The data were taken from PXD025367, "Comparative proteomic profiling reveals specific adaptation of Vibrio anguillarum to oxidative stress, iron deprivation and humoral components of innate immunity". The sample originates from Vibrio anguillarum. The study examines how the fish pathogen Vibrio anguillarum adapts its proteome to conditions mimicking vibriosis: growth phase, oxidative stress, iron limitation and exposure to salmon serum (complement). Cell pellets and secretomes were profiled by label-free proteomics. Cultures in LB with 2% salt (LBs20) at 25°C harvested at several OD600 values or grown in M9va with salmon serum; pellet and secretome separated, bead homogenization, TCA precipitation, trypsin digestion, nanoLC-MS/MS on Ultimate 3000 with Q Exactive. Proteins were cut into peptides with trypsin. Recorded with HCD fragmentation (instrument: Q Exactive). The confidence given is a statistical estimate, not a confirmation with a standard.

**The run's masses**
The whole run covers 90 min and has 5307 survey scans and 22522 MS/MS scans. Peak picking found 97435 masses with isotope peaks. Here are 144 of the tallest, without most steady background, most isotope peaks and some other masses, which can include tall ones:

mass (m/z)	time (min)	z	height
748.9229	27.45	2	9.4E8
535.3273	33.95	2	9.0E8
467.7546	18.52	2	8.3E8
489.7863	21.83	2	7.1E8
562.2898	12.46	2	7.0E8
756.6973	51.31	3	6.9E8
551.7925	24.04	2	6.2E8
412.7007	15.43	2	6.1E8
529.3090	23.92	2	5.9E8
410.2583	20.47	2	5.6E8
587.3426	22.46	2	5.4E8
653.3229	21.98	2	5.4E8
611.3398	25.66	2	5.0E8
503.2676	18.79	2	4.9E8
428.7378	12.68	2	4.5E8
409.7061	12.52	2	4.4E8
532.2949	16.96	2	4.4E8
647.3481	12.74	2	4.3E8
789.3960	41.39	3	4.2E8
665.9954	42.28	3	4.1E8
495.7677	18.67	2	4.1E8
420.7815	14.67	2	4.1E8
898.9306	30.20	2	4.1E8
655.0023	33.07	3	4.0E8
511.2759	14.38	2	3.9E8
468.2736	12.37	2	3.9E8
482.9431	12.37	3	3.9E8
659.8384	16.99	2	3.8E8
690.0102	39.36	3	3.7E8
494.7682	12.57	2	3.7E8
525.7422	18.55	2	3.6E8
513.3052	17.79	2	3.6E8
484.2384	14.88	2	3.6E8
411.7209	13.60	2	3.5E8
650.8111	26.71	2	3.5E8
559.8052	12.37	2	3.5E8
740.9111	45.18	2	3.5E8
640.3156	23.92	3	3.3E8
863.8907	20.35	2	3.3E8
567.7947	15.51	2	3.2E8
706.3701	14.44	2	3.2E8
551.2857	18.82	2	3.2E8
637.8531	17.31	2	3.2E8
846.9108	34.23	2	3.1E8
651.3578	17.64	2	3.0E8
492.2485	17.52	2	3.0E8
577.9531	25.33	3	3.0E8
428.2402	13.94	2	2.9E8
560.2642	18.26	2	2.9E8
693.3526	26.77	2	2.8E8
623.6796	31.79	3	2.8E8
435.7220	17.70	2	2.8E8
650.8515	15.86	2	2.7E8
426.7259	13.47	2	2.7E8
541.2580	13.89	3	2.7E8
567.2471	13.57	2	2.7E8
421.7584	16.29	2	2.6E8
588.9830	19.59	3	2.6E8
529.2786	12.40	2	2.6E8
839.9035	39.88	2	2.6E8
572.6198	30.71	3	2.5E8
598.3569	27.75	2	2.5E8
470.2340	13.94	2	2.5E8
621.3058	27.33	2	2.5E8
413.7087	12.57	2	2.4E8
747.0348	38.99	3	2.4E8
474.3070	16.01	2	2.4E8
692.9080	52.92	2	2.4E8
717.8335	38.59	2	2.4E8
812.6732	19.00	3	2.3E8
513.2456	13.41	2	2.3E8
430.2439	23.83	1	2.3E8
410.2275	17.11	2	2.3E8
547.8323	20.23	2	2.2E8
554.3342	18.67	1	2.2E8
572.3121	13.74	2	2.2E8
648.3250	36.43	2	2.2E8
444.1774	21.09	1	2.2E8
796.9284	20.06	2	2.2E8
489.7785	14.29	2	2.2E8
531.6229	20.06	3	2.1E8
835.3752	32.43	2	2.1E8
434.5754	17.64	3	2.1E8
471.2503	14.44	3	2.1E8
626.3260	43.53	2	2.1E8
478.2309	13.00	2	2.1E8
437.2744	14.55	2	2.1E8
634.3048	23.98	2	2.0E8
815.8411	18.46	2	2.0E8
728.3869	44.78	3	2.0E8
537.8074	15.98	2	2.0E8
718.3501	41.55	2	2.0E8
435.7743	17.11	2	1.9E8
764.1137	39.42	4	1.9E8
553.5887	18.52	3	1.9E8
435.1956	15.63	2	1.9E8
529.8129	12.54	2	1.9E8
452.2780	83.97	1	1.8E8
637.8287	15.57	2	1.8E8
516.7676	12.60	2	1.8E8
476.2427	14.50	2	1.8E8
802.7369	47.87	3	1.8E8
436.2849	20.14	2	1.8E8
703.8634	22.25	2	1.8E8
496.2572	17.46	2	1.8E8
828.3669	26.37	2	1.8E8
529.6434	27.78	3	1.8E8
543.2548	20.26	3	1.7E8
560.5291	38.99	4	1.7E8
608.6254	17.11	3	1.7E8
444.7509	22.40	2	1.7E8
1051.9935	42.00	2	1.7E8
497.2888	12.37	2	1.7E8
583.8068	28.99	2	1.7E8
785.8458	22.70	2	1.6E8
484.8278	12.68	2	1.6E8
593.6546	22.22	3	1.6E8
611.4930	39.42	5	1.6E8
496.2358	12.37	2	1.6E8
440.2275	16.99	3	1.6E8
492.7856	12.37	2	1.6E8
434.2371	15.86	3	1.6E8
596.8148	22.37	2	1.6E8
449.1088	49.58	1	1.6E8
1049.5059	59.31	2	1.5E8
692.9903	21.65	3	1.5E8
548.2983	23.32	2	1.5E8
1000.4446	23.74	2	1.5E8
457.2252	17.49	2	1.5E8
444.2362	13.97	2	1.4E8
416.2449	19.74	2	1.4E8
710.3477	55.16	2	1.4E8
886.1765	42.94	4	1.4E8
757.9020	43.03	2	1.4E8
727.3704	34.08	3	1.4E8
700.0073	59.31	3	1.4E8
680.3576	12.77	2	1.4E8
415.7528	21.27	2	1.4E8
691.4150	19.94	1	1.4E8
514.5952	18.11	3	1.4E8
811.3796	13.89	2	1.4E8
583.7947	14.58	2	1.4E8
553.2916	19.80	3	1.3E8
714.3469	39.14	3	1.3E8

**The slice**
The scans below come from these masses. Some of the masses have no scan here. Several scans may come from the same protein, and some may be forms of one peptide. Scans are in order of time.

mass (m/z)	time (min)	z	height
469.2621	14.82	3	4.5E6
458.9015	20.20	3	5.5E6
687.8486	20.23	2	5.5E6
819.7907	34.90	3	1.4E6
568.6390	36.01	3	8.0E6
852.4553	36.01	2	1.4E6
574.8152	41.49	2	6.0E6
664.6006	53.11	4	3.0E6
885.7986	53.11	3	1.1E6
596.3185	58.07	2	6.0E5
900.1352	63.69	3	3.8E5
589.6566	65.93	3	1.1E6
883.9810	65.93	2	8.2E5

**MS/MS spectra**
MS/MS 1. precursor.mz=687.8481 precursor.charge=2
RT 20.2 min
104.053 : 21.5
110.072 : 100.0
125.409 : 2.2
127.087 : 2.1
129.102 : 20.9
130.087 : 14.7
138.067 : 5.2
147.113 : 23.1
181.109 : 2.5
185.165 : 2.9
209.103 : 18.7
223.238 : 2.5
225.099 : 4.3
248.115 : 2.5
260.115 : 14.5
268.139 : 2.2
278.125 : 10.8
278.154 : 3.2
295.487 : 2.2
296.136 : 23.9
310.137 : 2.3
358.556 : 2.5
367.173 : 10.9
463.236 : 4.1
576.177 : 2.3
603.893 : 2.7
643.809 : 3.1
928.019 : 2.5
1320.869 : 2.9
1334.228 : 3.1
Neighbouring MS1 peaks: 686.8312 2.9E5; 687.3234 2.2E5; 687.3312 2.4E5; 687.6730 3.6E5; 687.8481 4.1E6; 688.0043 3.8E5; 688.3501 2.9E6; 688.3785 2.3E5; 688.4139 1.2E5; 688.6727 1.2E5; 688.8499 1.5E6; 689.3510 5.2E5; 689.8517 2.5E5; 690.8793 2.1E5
Putative peptide: ASHAMTSLINAMK
Confidence: 90%
Other possibilities: nothing close
Identified fragments: {"y1": 147.113, "y2": 278.154, "y4": 463.236, "b3": 296.136, "b4": 367.173, "y1-H2O": 129.102, "y1-NH3": 130.087, "y12-NH3^2+": 643.809, "b3-H2O": 278.125, "a3": 268.139, "int HA-CO": 181.109, "int HA": 209.103, "int SH": 225.099, "immonium M": 104.053, "immonium H": 110.072}

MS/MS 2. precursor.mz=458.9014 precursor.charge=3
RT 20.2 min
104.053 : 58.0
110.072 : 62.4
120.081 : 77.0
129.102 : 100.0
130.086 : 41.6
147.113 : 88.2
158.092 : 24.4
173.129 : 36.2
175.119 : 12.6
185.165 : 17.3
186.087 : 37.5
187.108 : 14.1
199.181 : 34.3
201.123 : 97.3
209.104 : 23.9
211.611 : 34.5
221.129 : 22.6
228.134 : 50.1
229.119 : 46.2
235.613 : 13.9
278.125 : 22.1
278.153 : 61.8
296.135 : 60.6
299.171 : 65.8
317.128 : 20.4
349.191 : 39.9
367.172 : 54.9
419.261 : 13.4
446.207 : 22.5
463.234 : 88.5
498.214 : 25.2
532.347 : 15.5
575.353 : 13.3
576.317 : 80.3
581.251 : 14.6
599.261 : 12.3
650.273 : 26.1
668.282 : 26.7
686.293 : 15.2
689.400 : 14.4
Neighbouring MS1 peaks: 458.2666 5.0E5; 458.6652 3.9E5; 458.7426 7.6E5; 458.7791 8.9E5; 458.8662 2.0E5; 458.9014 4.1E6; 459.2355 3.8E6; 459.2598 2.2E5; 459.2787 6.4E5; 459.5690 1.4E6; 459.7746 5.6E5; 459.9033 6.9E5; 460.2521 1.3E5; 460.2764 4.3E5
Same neutral mass as scan 1, in a different charge state and at about the same time. The peaks in common include scan 1's b3, b4, y1, y2 and y4.
Putative peptide: ASHAMTSLINAMK
Confidence: 99%
Other possibilities: nothing close
Identified fragments: {"y1": 147.113, "y2": 278.153, "y3": 349.191, "y4": 463.234, "y5": 576.317, "y6": 689.400, "b3": 296.135, "b4": 367.172, "b5": 498.214, "b6": 599.261, "b7": 686.293, "y1-H2O": 129.102, "y1-NH3": 130.086, "y4-NH3": 446.207, "b3-H2O": 278.125, "b6-H2O": 581.251, "b7-H2O": 668.282, "int NA-CO": 158.092, "int SL-CO": 173.129, "int NA": 186.087, "int SL": 201.123, "int HA": 209.104, "int IN": 228.134, "int INA": 299.171, "int NAM": 317.128, "immonium M": 104.053, "immonium H": 110.072}

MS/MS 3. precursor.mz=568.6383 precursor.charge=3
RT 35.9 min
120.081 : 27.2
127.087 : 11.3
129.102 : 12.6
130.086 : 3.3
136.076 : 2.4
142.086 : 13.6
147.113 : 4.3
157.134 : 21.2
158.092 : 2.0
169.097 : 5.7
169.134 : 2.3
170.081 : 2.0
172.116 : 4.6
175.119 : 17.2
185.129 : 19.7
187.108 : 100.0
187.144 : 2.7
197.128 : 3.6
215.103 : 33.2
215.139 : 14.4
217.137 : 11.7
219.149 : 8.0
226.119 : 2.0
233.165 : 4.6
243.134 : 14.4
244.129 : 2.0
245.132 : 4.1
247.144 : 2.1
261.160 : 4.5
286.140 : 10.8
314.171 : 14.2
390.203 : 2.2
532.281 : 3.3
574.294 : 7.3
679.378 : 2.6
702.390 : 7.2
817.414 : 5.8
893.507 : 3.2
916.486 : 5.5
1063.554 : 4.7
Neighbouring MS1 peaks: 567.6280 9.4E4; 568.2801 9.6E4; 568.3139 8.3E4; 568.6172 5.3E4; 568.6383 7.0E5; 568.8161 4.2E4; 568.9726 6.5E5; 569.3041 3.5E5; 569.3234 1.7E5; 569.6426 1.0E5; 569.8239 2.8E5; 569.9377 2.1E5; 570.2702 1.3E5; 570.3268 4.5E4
Putative peptide: DVALEIFVDKGNLDR
Confidence: 99%
Other possibilities: nothing close
Identified fragments: {"y1": 175.119, "y5": 574.294, "y6": 702.390, "y7": 817.414, "y8": 916.486, "y9": 1063.554, "y9^2+": 532.281, "b2": 215.103, "b3": 286.140, "y1-NH3": 158.092, "a2": 187.108, "int AL-CO": 157.134, "int AL": 185.129, "int LE-CO": 215.139, "int FV-CO": 219.149, "int IF-CO": 233.165, "int LE": 243.134, "int DK": 244.129, "int FV": 247.144, "int IF": 261.160, "int ALE": 314.171, "int EIF": 390.203, "immonium F": 120.081}

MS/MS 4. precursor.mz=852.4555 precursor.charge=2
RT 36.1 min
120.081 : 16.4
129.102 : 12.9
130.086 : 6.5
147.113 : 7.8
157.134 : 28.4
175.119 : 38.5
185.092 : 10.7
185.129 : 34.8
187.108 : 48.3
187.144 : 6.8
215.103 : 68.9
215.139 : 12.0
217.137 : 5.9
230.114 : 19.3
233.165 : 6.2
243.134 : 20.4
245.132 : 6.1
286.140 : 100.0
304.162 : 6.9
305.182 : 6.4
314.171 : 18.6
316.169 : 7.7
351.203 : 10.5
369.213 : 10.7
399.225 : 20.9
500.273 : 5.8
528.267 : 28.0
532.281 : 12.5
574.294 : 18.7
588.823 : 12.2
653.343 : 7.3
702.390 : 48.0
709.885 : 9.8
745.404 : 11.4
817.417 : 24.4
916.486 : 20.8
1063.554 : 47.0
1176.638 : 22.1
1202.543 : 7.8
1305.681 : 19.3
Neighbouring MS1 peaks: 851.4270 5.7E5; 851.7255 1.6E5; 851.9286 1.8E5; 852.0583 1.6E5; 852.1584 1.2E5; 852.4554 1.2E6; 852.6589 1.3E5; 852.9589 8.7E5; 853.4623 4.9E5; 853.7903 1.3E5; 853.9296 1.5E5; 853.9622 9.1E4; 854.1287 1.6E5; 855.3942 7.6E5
The same neutral mass as scan 3, in a different charge state and at about the same time. Recurring here: scan 3's b3, y1, y5, y6, y7, y8, y9 and y9^2+.
Putative peptide: DVALEIFVDKGNLDR
Confidence: 99%
Other possibilities: nothing close
Identified fragments: {"y1": 175.119, "y5": 574.294, "y6": 702.390, "y7": 817.417, "y8": 916.486, "y9": 1063.554, "y9^2+": 532.281, "y10": 1176.638, "y10^2+": 588.823, "y11": 1305.681, "y11^2+": 653.343, "y12^2+": 709.885, "y13^2+": 745.404, "b2": 215.103, "b3": 286.140, "b4": 399.225, "b5": 528.267, "a2": 187.108, "a5": 500.273, "int AL-CO": 157.134, "int AL": 185.129, "int LE-CO": 215.139, "int LE": 243.134, "int ALE": 314.171, "immonium F": 120.081}

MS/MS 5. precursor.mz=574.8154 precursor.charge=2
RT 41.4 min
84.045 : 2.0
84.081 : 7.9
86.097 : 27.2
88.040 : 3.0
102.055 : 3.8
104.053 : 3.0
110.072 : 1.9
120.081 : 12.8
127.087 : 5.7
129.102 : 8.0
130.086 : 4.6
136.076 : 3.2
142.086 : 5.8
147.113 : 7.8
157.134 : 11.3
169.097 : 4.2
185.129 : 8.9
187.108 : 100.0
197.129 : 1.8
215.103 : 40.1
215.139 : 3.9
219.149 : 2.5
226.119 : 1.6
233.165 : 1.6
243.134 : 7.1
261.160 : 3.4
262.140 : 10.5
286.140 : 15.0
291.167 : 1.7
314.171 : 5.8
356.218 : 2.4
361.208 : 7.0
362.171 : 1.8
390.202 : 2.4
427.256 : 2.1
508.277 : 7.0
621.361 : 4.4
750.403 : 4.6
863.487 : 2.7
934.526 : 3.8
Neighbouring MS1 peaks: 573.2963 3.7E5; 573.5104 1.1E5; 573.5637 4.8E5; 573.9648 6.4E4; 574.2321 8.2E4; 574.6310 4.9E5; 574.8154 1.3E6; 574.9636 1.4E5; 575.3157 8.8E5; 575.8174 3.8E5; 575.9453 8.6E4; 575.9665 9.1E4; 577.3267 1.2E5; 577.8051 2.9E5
Relative to scan 3, the neutral mass is about 555.28 Da lighter. Shared peaks include scan 3's b2 and b3. Moved by the same mass: that scan's y6 to 147.113 (y1 here), y7 to 262.140 (y2 here), y8 to 361.208 (y3 here), y9 to 508.277 (y4 here).
Putative peptide: DVALEIFVDK
Confidence: 99%
Other possibilities: nothing close
Identified fragments: {"y1": 147.113, "y2": 262.140, "y3": 361.208, "y4": 508.277, "y5": 621.361, "y6": 750.403, "y7": 863.487, "y8": 934.526, "b2": 215.103, "b3": 286.140, "y1-H2O": 129.102, "y1-NH3": 130.086, "a1": 88.040, "a2": 187.108, "int AL-CO": 157.134, "int AL": 185.129, "int LE-CO": 215.139, "int IF-CO": 233.165, "int LE": 243.134, "int IF": 261.160, "int ALE": 314.171, "int LEI": 356.218, "int FVD": 362.171, "int EIF": 390.202, "int ALEI": 427.256, "immonium E-H2O": 84.045, "immonium K-NH3": 84.081, "immonium L/I": 86.097, "immonium E": 102.055, "immonium F": 120.081}

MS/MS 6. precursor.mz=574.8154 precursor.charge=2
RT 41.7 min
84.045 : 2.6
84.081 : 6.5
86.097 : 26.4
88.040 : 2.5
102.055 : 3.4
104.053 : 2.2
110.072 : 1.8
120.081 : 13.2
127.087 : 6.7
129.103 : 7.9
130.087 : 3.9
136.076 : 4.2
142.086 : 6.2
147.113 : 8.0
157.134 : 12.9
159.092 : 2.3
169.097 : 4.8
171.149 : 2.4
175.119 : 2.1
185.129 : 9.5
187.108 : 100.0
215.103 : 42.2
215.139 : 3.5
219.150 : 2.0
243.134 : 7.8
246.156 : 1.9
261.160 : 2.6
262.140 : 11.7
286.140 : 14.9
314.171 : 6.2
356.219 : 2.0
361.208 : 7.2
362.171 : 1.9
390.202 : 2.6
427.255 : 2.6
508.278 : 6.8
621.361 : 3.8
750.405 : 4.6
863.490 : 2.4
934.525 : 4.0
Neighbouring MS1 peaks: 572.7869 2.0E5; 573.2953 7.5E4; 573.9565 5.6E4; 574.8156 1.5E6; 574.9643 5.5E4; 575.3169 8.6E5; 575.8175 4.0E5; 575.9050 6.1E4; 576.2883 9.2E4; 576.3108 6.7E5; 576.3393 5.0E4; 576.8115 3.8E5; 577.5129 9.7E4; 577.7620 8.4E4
The same precursor as scan 5 and at about the same time. The peaks in common include that scan's y1, y2, y3, y4, y5, y6, y7 and y8.
Putative peptide: DVALEIFVDK
Confidence: 99%
Other possibilities: nothing close
Identified fragments: {"y1": 147.113, "y2": 262.140, "y3": 361.208, "y4": 508.278, "y5": 621.361, "y6": 750.405, "y7": 863.490, "y8": 934.525, "b2": 215.103, "b3": 286.140, "y1-H2O": 129.103, "y1-NH3": 130.087, "a1": 88.040, "a2": 187.108, "int AL-CO": 157.134, "int AL": 185.129, "int LE-CO": 215.139, "int LE": 243.134, "int IF": 261.160, "int ALE": 314.171, "int LEI": 356.219, "int FVD": 362.171, "int EIF": 390.202, "int ALEI": 427.255, "immonium E-H2O": 84.045, "immonium K-NH3": 84.081, "immonium L/I": 86.097, "immonium E": 102.055, "immonium F": 120.081}

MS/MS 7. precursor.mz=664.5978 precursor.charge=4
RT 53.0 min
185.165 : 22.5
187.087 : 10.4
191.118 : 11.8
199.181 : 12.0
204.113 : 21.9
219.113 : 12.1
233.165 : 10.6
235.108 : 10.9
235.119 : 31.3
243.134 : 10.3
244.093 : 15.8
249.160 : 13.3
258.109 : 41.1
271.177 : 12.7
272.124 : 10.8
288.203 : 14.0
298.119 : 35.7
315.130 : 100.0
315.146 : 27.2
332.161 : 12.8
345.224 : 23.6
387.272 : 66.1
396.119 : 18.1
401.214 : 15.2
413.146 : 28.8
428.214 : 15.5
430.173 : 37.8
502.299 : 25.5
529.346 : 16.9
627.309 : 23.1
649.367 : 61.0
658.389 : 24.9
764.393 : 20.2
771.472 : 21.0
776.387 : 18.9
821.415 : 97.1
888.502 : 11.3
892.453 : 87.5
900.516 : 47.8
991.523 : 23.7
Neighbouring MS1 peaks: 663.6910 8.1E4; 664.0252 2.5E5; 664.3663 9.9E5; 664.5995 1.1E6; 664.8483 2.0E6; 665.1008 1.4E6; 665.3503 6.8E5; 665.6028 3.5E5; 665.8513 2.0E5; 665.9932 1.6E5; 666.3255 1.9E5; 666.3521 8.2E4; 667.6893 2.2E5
Putative peptide: WQDPHPKPAYLFALVAGDFDVLR
Confidence: 99%
Other possibilities: nothing close
Identified fragments: {"y2": 288.203, "y3": 387.272, "y4": 502.299, "y5": 649.367, "y6": 764.393, "y7": 821.415, "y8": 892.453, "y9": 991.523, "b2": 315.146, "b3": 430.173, "b13^2+": 776.387, "y2-NH3": 271.177, "b2-NH3": 298.119, "b3-NH3": 413.146, "int FA-CO": 191.118, "int FA": 219.113, "int AY": 235.108, "int PH": 235.119, "int QD": 244.093, "int PAY": 332.161}

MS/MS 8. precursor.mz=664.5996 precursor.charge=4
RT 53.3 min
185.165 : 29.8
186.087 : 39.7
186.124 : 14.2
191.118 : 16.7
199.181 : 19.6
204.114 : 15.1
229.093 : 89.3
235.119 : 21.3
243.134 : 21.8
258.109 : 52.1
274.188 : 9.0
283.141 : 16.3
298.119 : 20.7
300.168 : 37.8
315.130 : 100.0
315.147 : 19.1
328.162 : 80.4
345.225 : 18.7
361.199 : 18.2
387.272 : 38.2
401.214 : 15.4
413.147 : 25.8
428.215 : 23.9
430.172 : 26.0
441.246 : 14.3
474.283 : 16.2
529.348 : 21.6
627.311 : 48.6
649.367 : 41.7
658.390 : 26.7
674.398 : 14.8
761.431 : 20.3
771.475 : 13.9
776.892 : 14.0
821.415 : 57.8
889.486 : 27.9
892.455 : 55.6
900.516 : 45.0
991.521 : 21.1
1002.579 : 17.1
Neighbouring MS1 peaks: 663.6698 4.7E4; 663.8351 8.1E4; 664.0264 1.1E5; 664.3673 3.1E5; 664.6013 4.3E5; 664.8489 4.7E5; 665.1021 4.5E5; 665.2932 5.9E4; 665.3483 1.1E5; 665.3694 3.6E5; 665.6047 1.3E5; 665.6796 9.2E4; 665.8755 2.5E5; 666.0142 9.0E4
The same precursor as scan 7 and at about the same time. Recurring here: that scan's b2, b3, y3, y5, y7, y8 and y9.
Putative peptide: WQDPHPKPAYLFALVAGDFDVLR
Confidence: 90%
Other possibilities: nothing close
Identified fragments: {"y3": 387.272, "y5": 649.367, "y7": 821.415, "y8": 892.455, "y9": 991.521, "b2": 315.147, "b3": 430.172, "b2-NH3": 298.119, "b3-NH3": 413.147}

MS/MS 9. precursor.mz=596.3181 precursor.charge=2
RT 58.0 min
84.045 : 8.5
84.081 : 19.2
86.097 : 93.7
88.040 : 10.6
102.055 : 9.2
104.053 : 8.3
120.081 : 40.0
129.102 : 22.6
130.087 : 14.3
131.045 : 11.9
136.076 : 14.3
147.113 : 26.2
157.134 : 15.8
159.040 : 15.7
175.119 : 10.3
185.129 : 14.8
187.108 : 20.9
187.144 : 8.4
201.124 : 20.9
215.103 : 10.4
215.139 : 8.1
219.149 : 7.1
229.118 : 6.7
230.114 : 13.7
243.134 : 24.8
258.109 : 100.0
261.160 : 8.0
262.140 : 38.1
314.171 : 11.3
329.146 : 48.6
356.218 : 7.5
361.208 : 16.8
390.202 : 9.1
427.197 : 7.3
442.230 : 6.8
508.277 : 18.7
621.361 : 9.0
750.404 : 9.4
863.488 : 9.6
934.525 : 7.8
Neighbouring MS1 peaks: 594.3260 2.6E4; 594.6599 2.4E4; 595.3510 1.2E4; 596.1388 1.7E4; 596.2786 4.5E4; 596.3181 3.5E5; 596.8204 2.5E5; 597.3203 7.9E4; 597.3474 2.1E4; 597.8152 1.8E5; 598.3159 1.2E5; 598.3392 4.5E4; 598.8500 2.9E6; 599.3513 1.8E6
Relative to scan 5, this peptide measures about 43.01 Da heavier. Recurring here: that scan's y1, y2, y3, y4, y5, y6, y7 and y8. Moved by the same mass: scan 5's b2 to 258.109, b3 to 329.146.
Putative peptide: (+43.01)-DVALEIFVDK
Confidence: 90%
Other possibilities: nothing close
Identified fragments: {"y1": 147.113, "y2": 262.140, "y3": 361.208, "y4": 508.277, "y5": 621.361, "y6": 750.404, "y7": 863.488, "y8": 934.525, "b1": 159.040, "b2": 258.109, "b3": 329.146, "b4": 442.230, "y1-H2O": 129.102, "y1-NH3": 130.087, "a1": 131.045, "a2": 230.114, "int AL-CO": 157.134, "int AL": 185.129, "int VD-CO": 187.108, "int VD": 215.103, "int LE-CO": 215.139, "int LE": 243.134, "int IF": 261.160, "int ALE": 314.171, "int LEI": 356.218, "int EIF": 390.202, "immonium E-H2O": 84.045, "immonium K-NH3": 84.081, "immonium L/I": 86.097, "immonium D": 88.040, "immonium E": 102.055, "immonium F": 120.081}

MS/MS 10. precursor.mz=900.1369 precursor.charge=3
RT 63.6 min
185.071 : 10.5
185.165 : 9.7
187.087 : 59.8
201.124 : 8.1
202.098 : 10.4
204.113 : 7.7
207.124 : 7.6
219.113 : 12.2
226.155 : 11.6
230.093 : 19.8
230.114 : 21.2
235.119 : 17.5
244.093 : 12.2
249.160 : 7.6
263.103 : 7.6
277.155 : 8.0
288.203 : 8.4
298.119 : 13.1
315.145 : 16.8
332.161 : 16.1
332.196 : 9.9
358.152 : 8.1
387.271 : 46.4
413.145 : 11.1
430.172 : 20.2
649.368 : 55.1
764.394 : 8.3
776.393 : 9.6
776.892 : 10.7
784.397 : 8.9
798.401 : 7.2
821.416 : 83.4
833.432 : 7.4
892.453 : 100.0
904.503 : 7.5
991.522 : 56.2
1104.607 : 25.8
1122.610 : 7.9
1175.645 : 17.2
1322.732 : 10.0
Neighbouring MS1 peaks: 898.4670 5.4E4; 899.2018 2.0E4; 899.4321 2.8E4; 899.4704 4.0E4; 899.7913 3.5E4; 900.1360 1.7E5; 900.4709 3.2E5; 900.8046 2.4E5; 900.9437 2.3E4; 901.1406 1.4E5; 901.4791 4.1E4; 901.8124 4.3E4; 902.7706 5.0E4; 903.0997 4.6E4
Putative peptide: no peptide assigned

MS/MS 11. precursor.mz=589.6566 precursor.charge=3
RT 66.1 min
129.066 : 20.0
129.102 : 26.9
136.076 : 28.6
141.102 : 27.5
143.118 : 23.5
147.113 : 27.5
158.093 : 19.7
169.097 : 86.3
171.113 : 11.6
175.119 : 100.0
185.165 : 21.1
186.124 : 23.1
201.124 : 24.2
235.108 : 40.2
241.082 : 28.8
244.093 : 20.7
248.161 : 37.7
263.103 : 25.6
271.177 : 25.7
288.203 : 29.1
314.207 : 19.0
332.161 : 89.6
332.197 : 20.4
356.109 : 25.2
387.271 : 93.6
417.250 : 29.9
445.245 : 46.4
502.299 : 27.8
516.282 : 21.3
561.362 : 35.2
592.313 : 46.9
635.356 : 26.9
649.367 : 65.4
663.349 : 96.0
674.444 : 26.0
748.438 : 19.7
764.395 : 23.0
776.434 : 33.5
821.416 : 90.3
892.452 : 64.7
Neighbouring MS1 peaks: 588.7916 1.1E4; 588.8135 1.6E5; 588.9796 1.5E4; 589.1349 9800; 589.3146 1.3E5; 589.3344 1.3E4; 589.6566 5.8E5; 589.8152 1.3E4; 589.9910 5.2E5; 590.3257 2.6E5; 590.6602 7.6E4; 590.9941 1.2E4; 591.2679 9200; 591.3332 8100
Against scan 7, the neutral mass is about 888.41 Da lighter. Recurring here: that scan's y2, y3, y4, y5, y6, y7 and y8.
Putative peptide: PAYLFALVAGDFDVLR
Confidence: 99%
Other possibilities: nothing close
Identified fragments: {"y1": 175.119, "y2": 288.203, "y3": 387.271, "y4": 502.299, "y5": 649.367, "y6": 764.395, "y7": 821.416, "y8": 892.452, "b2": 169.097, "b3": 332.161, "b4": 445.245, "b5": 592.313, "b6": 663.349, "b7": 776.434, "y1-NH3": 158.093, "y2-NH3": 271.177, "a2": 141.102, "a4": 417.250, "a6": 635.356, "a7": 748.438, "int AG": 129.066, "int VA-CO": 143.118, "int VA": 171.113, "int AY": 235.108, "int AGD": 244.093, "int DF": 263.103, "int LFA": 332.197, "immonium Y": 136.076}

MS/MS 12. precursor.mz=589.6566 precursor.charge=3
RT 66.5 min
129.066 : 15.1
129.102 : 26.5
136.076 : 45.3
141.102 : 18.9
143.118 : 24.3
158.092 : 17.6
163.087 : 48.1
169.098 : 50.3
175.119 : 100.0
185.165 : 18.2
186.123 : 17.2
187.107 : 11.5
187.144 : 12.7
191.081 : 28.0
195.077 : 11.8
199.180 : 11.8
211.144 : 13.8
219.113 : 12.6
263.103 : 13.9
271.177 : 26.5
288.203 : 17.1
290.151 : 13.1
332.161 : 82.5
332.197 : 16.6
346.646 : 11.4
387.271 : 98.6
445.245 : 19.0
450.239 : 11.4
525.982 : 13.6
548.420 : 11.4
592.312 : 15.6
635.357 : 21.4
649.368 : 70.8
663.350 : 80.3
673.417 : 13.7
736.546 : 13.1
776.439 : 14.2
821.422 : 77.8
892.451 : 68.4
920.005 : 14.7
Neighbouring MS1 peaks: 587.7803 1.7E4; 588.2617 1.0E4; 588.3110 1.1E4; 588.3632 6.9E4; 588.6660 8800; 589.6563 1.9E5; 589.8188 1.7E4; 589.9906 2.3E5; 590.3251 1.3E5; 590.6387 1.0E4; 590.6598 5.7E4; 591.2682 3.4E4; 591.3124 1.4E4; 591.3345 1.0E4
Same precursor as scan 11 and at about the same time. Recurring here: scan 11's b6, b7, y1, y2, y3, y5, y7 and y8.
Putative peptide: PAYLFALVAGDFDVLR
Confidence: 99%
Other possibilities: nothing close
Identified fragments: {"y1": 175.119, "y2": 288.203, "y3": 387.271, "y5": 649.368, "y7": 821.422, "y8": 892.451, "b2": 169.098, "b3": 332.161, "b4": 445.245, "b5": 592.312, "b6": 663.350, "b7": 776.439, "y1-NH3": 158.092, "y2-NH3": 271.177, "a2": 141.102, "a6": 635.357, "int AG": 129.066, "int FA": 219.113, "int DF": 263.103, "int LFA": 332.197, "immonium Y": 136.076}

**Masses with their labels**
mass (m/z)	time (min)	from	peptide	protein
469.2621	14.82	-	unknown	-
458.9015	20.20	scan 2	ASHAMTSLINAMK	Aminopeptidase N (A0AAW4AYD5)
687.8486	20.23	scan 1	ASHAMTSLINAMK	Aminopeptidase N (A0AAW4AYD5)
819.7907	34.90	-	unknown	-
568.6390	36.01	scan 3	DVALEIFVDKGNLDR	Aminopeptidase N (A0AAW4AYD5)
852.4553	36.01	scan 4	DVALEIFVDKGNLDR	Aminopeptidase N (A0AAW4AYD5)
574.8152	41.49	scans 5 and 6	DVALEIFVDK	Aminopeptidase N (A0AAW4AYD5)
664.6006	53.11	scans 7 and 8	WQDPHPKPAYLFALVAGDFDVLR	Aminopeptidase N (A0AAW4AYD5)
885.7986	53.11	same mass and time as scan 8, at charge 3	WQDPHPKPAYLFALVAGDFDVLR	Aminopeptidase N (A0AAW4AYD5)
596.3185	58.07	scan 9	(+43.01)-DVALEIFVDK	Aminopeptidase N (A0AAW4AYD5)
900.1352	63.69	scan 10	unknown	-
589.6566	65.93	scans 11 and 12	PAYLFALVAGDFDVLR	Aminopeptidase N (A0AAW4AYD5)
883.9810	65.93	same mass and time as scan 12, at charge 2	PAYLFALVAGDFDVLR	Aminopeptidase N (A0AAW4AYD5)

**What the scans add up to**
- Scans 1, 2, 3, 4, 5, 6, 7, 8, 9, 11 and 12: 5 peptides of Aminopeptidase N (EAY07_11180, A0AAW4AYD5). These scans cover residues 175-197 and 207-234 of its 868 residues.